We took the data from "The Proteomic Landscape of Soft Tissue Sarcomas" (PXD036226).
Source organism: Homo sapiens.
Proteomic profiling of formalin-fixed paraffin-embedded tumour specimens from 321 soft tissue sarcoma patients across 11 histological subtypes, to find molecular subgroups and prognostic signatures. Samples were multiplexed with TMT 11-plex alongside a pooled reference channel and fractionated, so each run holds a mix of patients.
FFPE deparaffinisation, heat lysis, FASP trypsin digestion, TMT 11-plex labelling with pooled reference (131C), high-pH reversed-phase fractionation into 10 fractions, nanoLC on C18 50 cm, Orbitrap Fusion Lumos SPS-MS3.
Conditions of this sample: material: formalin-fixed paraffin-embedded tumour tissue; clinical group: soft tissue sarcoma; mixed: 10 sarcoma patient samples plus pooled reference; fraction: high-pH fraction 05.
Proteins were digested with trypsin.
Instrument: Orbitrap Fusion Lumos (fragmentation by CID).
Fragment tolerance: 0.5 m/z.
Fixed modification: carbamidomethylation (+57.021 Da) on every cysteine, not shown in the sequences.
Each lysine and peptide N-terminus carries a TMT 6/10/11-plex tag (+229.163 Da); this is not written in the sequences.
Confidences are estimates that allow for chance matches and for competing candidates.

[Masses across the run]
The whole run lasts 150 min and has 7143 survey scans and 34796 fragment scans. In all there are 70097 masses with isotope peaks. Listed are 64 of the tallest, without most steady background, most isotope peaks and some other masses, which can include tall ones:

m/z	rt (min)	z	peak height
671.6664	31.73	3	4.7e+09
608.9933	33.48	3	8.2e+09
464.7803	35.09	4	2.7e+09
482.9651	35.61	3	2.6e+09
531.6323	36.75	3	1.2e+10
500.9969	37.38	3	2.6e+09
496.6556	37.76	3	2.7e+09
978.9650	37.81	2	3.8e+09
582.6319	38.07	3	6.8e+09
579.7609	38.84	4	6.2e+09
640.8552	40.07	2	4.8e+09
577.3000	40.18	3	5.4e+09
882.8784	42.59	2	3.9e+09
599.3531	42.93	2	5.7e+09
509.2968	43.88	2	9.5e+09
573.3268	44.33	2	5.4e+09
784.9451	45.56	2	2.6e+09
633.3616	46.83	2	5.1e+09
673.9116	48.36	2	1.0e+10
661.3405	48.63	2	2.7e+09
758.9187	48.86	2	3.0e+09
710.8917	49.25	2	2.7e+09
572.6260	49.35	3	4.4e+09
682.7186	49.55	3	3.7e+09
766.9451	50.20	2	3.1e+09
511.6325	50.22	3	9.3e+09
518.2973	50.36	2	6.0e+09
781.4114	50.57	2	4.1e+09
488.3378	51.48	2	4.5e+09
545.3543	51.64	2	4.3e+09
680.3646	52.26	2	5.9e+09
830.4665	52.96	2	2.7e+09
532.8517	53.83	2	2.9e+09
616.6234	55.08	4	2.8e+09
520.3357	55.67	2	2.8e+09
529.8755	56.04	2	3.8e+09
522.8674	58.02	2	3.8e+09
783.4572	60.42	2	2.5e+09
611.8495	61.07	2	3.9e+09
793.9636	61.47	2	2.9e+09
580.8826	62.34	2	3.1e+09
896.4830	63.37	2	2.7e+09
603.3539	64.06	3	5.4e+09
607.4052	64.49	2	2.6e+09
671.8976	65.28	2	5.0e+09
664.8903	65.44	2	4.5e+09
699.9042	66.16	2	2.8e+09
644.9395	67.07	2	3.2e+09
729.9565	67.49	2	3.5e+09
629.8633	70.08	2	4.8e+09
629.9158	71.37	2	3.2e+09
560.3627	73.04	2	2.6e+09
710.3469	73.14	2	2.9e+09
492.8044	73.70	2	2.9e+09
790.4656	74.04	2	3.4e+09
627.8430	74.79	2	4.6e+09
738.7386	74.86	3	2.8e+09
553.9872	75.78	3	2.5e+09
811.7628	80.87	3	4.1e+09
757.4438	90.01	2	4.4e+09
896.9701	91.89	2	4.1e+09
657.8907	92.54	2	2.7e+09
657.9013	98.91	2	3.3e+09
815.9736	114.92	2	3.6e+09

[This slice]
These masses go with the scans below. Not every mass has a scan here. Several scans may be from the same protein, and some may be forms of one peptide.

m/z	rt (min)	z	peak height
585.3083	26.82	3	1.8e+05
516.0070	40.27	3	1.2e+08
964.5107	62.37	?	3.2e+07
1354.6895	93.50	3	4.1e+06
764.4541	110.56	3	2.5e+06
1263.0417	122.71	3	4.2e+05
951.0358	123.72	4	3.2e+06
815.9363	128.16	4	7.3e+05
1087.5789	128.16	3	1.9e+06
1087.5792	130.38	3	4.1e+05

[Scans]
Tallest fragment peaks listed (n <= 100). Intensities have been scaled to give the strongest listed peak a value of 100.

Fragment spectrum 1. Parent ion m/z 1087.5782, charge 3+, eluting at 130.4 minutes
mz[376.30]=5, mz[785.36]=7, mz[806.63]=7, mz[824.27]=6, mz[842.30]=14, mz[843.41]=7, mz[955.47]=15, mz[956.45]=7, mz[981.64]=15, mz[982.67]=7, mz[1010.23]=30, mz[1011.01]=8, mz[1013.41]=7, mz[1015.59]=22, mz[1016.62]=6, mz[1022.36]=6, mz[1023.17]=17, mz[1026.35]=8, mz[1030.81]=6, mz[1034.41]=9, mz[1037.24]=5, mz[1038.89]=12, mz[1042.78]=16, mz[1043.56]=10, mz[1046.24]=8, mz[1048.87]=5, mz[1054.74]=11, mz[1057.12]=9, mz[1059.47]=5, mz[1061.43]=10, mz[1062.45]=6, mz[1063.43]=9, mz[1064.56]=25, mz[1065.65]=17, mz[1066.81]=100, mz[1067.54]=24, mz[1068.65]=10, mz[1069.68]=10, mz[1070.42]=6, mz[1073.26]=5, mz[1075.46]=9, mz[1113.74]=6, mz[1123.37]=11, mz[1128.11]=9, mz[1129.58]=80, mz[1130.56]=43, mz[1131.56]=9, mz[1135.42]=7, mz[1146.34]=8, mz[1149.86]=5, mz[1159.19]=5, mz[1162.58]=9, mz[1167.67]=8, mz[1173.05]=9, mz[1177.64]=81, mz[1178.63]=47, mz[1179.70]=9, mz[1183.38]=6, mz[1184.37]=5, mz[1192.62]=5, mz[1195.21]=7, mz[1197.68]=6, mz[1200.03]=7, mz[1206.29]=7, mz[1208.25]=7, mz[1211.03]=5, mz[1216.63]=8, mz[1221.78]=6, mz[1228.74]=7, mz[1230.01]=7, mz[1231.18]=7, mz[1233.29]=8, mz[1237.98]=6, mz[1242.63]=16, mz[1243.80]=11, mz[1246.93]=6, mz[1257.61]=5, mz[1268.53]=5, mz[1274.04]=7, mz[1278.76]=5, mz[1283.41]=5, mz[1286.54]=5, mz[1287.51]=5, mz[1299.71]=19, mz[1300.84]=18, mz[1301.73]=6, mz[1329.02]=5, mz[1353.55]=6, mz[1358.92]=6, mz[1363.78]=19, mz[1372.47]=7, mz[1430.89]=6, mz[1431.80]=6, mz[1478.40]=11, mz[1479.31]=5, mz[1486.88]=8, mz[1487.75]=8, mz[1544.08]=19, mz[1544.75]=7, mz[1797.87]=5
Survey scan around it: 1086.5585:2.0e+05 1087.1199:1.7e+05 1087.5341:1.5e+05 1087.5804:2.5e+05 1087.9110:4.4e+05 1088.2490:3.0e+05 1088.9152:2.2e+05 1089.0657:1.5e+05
Fragment matches: y9 at 1015.59 | y10 +N at 1129.58 | y11 +L at 1242.63 | y12 +G at 1299.71 | y20++ at 1042.78 | y24++ at 1278.76 | b8 at 1064.56 | b9 +I at 1177.64 | b17++ at 981.64 | b18++ +G at 1010.23 | b19++ +L at 1066.81 | b20++ +N at 1123.37 | b22++ +PI at 1228.74 | b27++ at 1487.75 | b28++ +L at 1544.08 | b27-H2O++ at 1478.40 | y9 M+1 at 1016.62 | b8 M+1 at 1065.65 | y10 M+1 at 1130.56 | b9 M+1 at 1178.63 | y11 M+1 at 1243.80 | y12 M+1 at 1300.84
Matches: {"AFADAMEVIPSTLAEN[Deamidated]AGLNPISTVTELR": "moderate"}

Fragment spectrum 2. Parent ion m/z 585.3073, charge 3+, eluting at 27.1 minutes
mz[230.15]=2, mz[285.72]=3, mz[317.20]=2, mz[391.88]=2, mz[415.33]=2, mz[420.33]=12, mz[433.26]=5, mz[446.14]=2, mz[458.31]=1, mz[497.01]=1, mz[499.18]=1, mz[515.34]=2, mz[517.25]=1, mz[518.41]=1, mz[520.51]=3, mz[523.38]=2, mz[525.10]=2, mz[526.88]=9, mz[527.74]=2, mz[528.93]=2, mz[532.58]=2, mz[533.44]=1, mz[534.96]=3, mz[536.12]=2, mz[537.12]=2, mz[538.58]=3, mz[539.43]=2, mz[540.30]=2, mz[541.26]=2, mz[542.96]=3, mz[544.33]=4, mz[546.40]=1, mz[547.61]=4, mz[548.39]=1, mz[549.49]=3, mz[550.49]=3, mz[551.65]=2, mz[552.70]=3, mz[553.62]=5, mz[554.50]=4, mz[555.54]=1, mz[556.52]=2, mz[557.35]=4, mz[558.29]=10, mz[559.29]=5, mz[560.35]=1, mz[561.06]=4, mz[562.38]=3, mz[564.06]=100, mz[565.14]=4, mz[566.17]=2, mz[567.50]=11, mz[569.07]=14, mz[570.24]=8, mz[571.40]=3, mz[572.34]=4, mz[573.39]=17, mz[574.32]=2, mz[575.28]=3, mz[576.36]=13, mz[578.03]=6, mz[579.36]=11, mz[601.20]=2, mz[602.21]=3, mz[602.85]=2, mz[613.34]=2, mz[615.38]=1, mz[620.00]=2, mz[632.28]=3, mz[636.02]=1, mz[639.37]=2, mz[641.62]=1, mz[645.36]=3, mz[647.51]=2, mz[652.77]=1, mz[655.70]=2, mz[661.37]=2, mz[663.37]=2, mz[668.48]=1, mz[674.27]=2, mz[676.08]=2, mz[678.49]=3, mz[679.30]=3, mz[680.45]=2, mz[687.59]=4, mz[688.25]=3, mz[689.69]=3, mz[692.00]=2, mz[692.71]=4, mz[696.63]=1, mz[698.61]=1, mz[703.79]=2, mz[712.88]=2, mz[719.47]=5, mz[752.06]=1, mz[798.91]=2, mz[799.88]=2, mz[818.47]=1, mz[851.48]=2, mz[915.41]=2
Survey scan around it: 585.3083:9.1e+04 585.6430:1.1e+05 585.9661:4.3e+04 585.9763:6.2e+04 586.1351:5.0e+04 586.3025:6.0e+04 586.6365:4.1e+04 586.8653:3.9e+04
Fragment matches: y2 +GK at 433.26 | y6++ at 420.33 | y8++ +M[Oxidation]E at 558.29 | y11++ +PPQ at 719.47 | b1 +S at 317.20 | b6 at 915.41 | precursor-H2O+++ at 579.36
Matches: {"SPPQM[Oxidation]EGPDHGK": "high"}

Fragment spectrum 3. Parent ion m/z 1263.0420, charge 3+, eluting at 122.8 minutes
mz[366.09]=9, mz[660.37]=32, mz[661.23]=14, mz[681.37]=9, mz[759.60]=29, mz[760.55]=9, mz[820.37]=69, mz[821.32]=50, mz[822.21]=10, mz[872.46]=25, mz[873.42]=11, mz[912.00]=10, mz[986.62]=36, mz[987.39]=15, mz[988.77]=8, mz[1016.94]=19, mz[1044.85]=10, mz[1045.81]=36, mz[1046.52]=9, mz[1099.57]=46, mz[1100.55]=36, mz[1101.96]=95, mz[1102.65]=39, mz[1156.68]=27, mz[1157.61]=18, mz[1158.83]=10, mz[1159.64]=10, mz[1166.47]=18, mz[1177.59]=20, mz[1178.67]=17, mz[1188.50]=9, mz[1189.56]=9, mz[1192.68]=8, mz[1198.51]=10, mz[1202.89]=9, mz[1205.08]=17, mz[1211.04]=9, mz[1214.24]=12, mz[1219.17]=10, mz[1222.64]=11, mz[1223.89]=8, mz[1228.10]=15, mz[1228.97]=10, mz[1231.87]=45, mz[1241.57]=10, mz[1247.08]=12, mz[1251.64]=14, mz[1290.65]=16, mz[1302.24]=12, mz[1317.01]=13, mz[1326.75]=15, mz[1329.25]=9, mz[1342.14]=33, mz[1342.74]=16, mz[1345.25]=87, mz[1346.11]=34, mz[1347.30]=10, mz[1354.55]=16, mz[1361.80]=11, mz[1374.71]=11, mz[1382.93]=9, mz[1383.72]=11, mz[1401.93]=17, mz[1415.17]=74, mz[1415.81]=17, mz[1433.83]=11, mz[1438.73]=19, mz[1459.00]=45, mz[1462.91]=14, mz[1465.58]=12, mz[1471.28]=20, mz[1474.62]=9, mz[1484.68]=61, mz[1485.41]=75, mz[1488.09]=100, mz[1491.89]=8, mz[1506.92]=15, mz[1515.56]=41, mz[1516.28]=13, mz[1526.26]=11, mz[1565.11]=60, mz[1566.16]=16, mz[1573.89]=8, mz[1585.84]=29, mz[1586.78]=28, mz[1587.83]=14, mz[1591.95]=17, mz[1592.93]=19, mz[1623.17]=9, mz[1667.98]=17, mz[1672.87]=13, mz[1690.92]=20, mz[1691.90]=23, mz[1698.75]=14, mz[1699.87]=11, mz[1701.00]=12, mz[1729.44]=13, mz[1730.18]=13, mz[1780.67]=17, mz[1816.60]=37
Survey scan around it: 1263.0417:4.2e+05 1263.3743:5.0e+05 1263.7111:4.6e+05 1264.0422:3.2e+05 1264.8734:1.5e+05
Fragment matches: y8 at 820.37 | y9 +K at 1177.59 | y10 +L at 1290.65 | y11 +A at 1361.80 | y11++ at 681.37 | y13 +TE at 1591.95 | y14 +V at 1690.92 | y19++ at 1101.96 | y21++ +SD at 1202.89 | b4 at 660.37 | b6 +VI at 872.46 | b7 +N at 986.62 | b8 +I at 1099.57 | b9 +G at 1156.68 | b11 +IG at 1326.75 | b12 +G at 1383.72 | b14 +SD at 1585.84 | b25++ at 1484.68 | b30++ at 1730.18 | y13-H2O at 1573.89 | y14-H2O or y31++ at 1672.87 | b4 M+1 at 661.23 | b6 M+1 at 873.42 | b8 M+1 at 1100.55 | b9 M+1 at 1157.61 | y9 M+1 at 1178.67 | b14 M+1 at 1586.78 | y13 M+1 at 1592.93 | y14 M+1 at 1691.90
Matches: {"TITDVINIGIGGSDLGPLMVTEALKPYSSGGPR": "very high"}

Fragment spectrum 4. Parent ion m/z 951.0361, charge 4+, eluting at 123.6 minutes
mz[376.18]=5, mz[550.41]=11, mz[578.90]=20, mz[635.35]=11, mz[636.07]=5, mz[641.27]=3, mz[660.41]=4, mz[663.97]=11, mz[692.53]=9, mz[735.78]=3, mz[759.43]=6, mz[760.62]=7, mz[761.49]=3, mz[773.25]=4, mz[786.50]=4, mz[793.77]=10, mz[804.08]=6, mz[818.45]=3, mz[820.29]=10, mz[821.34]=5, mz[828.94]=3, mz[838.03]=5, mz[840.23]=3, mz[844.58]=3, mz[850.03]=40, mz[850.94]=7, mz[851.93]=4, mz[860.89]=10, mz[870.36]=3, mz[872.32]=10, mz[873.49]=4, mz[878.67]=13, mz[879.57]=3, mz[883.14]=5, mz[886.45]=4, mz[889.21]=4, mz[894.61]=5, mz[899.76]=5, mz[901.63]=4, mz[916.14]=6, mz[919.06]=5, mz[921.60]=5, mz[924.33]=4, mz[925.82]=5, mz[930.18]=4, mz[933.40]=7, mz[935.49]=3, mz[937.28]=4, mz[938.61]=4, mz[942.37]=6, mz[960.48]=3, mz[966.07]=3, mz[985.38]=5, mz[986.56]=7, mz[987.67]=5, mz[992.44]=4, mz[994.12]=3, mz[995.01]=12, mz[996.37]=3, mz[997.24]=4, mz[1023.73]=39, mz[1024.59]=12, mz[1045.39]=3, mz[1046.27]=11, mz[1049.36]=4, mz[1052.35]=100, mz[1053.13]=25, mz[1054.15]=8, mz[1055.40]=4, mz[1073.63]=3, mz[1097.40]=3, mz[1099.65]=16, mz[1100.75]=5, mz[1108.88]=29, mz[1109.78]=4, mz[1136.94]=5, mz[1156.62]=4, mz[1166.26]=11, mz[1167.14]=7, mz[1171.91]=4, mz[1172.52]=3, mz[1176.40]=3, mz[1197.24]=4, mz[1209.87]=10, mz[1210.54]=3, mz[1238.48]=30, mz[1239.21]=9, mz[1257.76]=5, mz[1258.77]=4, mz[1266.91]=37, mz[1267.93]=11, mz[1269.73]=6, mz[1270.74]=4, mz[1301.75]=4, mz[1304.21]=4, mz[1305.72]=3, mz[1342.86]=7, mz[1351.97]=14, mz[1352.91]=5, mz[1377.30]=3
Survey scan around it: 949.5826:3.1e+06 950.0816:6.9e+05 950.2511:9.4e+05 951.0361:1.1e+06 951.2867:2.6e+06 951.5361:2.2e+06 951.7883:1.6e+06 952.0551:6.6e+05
Fragment matches: y8 at 820.29 | y17++ at 1023.73 | y18++ +G at 1052.35 | y19++ +L at 1108.88 | y20++ +D at 1166.26 | y21++ +S at 1209.87 | y22++ +G at 1238.48 | y23++ +G at 1266.91 | y25++ +GI at 1351.97 | b4 at 660.41 | b5 +V at 759.43 | b6 +I at 872.32 | b7 +N at 986.56 | b8 +I at 1099.65 | b8++ at 550.41 | b9 +G at 1156.62 | b9++ at 578.90 | b10 +I at 1269.73 | b10++ at 635.35 | b11++ +G at 663.97 | b12++ +G at 692.53 | b15++ +SDL at 850.03 | b16++ +G at 878.67 | y8 M+1 at 821.34 | b6 M+1 at 873.49 | b7 M+1 at 987.67 | b8 M+1 at 1100.75 | b10 M+1 at 1270.74
Matches: {"TITDVINIGIGGSDLGPLMVTE[Methyl]ALKPYSSGGPR": "low"}

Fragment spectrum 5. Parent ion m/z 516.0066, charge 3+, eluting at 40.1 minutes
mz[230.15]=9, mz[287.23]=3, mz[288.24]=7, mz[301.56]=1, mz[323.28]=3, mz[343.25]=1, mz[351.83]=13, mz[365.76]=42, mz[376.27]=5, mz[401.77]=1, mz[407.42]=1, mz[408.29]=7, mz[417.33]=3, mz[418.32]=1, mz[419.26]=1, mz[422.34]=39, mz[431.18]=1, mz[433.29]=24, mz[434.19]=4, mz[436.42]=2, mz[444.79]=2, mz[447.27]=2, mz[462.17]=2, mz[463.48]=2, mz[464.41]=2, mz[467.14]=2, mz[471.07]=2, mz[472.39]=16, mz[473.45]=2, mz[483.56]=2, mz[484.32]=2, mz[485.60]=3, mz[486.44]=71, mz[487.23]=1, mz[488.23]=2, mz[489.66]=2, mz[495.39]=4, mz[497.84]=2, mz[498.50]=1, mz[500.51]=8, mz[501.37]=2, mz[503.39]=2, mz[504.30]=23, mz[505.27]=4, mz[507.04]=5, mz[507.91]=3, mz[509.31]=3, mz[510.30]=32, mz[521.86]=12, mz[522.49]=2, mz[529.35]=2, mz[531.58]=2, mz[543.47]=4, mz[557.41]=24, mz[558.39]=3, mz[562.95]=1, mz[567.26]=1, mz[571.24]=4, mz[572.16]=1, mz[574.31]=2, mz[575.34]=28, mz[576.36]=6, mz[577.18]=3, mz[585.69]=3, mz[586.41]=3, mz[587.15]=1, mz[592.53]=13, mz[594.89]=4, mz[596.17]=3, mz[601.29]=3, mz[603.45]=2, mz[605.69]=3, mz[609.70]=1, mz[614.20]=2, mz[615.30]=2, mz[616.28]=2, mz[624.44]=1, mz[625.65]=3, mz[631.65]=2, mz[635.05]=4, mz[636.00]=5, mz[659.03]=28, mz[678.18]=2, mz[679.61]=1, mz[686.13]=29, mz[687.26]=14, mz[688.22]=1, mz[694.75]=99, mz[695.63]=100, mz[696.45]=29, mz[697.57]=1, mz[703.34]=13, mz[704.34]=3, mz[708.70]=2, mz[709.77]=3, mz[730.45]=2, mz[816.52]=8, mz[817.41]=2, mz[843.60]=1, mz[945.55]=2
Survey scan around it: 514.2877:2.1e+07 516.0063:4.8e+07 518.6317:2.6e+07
Fragment matches: y1 +K at 376.27 | y2 +G at 433.29 | y3 +A at 504.30 | y4 +A at 575.34 | y4++ at 288.24 | y5 +Q at 703.34 | y6 +L at 816.52 | b2 +KE[Methyl] at 730.45 | b2++ at 365.76 | b3++ +L at 422.34 | b4++ +Q at 486.44 | b5++ +A at 521.86 | b6++ +A at 557.41 | precursor-H2O+++ at 510.30 | y2 M+1 at 434.19 | y3 M+1 at 505.27 | y4 M+1 at 576.36 | y5 M+1 at 704.34 | y6 M+1 at 817.41
Matches: {"KE[Methyl]LQAAGK": "high"}

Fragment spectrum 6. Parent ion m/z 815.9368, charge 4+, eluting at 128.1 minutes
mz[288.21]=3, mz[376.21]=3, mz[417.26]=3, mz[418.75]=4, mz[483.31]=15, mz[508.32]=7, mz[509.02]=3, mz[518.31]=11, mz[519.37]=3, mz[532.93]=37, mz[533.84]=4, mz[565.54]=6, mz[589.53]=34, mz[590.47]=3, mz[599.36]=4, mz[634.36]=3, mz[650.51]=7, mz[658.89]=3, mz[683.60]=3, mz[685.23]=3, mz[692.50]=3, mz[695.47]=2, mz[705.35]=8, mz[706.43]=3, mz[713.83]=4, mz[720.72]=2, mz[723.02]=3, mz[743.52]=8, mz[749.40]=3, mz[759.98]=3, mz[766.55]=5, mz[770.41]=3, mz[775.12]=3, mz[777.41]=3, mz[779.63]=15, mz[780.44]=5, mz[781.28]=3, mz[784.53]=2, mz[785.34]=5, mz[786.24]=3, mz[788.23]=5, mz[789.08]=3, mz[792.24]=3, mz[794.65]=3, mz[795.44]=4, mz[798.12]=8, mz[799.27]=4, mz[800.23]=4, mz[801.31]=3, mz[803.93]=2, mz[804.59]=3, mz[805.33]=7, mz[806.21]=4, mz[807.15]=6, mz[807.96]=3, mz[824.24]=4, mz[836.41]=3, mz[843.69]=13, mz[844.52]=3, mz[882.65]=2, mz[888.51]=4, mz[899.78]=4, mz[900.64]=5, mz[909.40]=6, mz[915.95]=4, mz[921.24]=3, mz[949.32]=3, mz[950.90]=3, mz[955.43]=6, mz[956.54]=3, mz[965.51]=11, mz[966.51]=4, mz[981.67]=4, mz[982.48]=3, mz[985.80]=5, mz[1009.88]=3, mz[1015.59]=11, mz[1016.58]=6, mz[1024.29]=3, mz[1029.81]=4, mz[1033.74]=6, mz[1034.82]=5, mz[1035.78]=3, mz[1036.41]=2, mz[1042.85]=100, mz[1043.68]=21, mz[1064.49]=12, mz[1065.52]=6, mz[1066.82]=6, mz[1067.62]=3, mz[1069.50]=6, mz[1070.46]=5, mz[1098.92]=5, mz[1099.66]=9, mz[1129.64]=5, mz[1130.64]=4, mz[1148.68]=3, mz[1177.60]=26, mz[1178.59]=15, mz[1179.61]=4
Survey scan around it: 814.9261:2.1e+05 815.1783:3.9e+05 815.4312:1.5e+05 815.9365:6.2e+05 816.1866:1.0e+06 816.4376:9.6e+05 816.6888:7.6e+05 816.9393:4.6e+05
Fragment matches: y2 +LR at 288.21 | y3 +E at 417.26 | y4 +T at 518.31 | y9 at 1015.59 | y10 +N at 1129.64 | y14++ at 743.52 | y16++ +AE at 843.69 | y20++ at 1042.85 | b4 at 634.36 | b5 +A at 705.35 | b6 +M at 836.41 | b7 +E at 965.51 | b7++ at 483.31 | b8 +V at 1064.49 | b8++ at 532.93 | b9 +I at 1177.60 | b9++ at 589.53 | y5-H2O at 599.36 | b5 M+1 at 706.43 | b7 M+1 at 966.51 | y9 M+1 at 1016.58 | b8 M+1 at 1065.52 | y10 M+1 at 1130.64 | b9 M+1 at 1178.59
Matches: {"AFADAMEVIPSTLAEN[Deamidated]AGLNPISTVTELR": "high", "AFADAMEVIPSTLAENAGLN[Deamidated]PISTVTELR": "very low"}
Localization is not certain.

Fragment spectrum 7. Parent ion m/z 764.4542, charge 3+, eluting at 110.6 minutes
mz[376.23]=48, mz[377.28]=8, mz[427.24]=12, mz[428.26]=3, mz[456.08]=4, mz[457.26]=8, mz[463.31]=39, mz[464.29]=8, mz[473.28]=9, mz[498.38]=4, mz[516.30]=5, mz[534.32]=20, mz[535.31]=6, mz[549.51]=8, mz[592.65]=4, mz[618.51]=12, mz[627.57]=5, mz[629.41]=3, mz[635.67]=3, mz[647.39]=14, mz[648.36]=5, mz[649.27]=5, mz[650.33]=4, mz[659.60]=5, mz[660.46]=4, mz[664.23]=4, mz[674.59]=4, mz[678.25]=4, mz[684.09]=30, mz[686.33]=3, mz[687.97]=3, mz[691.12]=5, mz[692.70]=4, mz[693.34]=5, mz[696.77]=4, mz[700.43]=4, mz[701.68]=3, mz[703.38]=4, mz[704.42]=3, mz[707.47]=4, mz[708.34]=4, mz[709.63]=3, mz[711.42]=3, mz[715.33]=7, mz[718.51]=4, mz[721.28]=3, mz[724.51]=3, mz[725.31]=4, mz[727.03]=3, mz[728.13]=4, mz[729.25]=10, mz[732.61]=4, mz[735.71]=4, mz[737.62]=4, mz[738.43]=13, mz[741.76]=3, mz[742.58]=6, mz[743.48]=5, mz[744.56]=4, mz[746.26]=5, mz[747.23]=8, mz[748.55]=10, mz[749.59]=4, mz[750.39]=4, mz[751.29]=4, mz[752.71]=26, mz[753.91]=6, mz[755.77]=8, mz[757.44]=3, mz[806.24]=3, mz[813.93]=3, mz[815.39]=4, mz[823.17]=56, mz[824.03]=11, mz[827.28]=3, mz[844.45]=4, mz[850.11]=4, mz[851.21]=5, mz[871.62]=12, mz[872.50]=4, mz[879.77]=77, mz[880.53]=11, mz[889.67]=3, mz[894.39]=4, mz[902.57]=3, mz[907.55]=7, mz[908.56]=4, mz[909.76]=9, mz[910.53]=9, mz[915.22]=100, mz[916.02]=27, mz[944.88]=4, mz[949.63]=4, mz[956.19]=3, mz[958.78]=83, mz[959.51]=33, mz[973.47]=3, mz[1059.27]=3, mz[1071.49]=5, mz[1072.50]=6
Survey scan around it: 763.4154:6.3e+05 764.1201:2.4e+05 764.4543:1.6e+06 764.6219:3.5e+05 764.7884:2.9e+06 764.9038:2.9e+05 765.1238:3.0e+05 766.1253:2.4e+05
Fragment matches: y1 +K at 376.23 | y2 +S at 463.31 | y3 +A at 534.32 | y4 +I at 647.39 | y6 +FI at 907.55 | b5 at 757.44 | b6 +N at 871.62 | b8++ +PE at 549.51 | b13++ at 823.17 | b14++ +I at 879.77 | b15++ +A at 915.22 | b16++ +S at 958.78 | y4-H2O at 629.41 | b11-H2O++ at 684.09 | b2-NH3 or b6-H2O++ at 427.24 | y1 M+1 at 377.28 | y2 M+1 at 464.29 | y3 M+1 at 535.31 | y4 M+1 at 648.36 | b6 M+1 at 872.50 | y6 M+1 at 908.56
Matches: {"TLAQ[Deamidated]LNPESSLFIIASK": "low", "TLAQLN[Deamidated]PESSLFIIASK": "low"}
Localization is not certain.

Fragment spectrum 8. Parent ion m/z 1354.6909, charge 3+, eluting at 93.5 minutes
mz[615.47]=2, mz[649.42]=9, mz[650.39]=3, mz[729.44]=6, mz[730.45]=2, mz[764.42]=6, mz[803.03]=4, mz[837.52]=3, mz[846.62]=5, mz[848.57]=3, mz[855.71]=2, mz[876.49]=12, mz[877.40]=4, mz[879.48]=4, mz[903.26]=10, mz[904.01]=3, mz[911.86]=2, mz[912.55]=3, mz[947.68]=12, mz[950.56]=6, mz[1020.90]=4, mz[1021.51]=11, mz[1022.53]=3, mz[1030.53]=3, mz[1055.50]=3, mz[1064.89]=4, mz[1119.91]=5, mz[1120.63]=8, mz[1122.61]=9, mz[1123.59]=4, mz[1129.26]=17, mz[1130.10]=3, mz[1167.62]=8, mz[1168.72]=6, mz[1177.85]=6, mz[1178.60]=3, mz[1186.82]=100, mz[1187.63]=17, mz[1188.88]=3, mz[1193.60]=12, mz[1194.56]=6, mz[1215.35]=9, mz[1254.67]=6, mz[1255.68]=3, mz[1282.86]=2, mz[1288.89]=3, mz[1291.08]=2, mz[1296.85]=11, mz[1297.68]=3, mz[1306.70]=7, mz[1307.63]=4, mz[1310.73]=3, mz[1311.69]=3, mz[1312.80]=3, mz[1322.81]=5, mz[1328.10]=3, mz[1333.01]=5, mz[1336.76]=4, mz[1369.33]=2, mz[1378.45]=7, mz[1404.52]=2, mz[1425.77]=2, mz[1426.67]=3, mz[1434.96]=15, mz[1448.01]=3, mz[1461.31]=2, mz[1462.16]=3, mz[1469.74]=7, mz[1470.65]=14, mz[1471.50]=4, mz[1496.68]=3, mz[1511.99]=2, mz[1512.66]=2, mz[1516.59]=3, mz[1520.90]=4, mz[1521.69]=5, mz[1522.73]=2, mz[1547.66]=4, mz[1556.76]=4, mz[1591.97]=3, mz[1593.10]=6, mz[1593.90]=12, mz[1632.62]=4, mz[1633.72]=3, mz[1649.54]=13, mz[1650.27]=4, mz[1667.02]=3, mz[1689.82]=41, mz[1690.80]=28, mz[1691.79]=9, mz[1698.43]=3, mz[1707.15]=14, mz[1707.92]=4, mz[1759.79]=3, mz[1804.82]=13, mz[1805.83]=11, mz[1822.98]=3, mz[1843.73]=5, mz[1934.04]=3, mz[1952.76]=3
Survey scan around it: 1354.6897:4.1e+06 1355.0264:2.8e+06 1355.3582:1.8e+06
Fragment matches: y4 at 649.42 | y5 +D at 764.42 | y6 +D at 879.48 | y7 +A at 950.56 | y8 +A at 1021.51 | y9 +T at 1122.61 | y10 +A at 1193.60 | y11 +L at 1306.70 | y12 +Y at 1469.74 | y14 +GY at 1689.82 | y15 +N[Deamidated] at 1804.82 | y16 +E at 1934.04 | b4 at 615.47 | b5 +N at 729.44 | b6 +F at 876.49 | b8 +PG at 1030.53 | b9 +H at 1167.62 | b10 +S at 1254.67 | b11 +G at 1311.69 | b16 at 1822.98 | b17++ +A at 947.68 | b20++ +FSE at 1129.26 | b21++ +N[Deamidated] at 1186.82 | b22++ +G at 1215.35 | b23++ +Y at 1296.85 | b25++ +YL at 1434.96 | b26++ +A at 1470.65 | b27++ +T at 1520.90 | b29++ +AA at 1591.97 | b30++ +D at 1649.54 | b31++ +D at 1707.15 | y15++ or b16-H2O++ at 903.26 | y4 M+1 at 650.39 | b5 M+1 at 730.45 | b6 M+1 at 877.40 | y8 M+1 at 1022.53 | y9 M+1 at 1123.59 | b9 M+1 at 1168.72 | y10 M+1 at 1194.56 | b10 M+1 at 1255.68 | y11 M+1 at 1307.63 | y14 M+1 at 1690.80 | y15 M+1 at 1805.83
Matches: {"TNVANFPGHSGPITSIAFSEN[Deamidated]GYYLATAADDSSVK picked at isotope +1": "moderate"}

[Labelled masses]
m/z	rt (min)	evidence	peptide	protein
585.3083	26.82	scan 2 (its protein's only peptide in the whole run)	SPPQM[Oxidation]EGPDHGK	NMNAT3 (rests on one peptide)
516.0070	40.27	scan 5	KE[Methyl]LQAAGK	GPI
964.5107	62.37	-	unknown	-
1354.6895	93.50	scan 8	TNVANFPGHSGPITSIAFSEN[Deamidated]GYYLATAADDSSVK picked at isotope +1 (uncertain)	PRPF19, if the peptide is right
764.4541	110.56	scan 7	TLAQ[Deamidated]LNPESSLFIIASK (site uncertain)	GPI
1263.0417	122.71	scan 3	TITDVINIGIGGSDLGPLMVTEALKPYSSGGPR	GPI
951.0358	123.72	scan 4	TITDVINIGIGGSDLGPLMVTE[Methyl]ALKPYSSGGPR (only a guess)	GPI, if the peptide is right
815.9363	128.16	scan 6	AFADAMEVIPSTLAEN[Deamidated]AGLNPISTVTELR (site uncertain)	CCT4
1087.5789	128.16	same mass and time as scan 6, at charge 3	AFADAMEVIPSTLAEN[Deamidated]AGLNPISTVTELR (site uncertain)	CCT4
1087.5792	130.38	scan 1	AFADAMEVIPSTLAEN[Deamidated]AGLNPISTVTELR (uncertain)	CCT4, if the peptide is right

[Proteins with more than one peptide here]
- Scans 3, 5 and 7: 3 peptides of Glucose-6-phosphate isomerase (GPI, P06744). These scans cover residues 148-180, 195-211 and 447-454 of its 558 residues. Scan 4 may belong here too.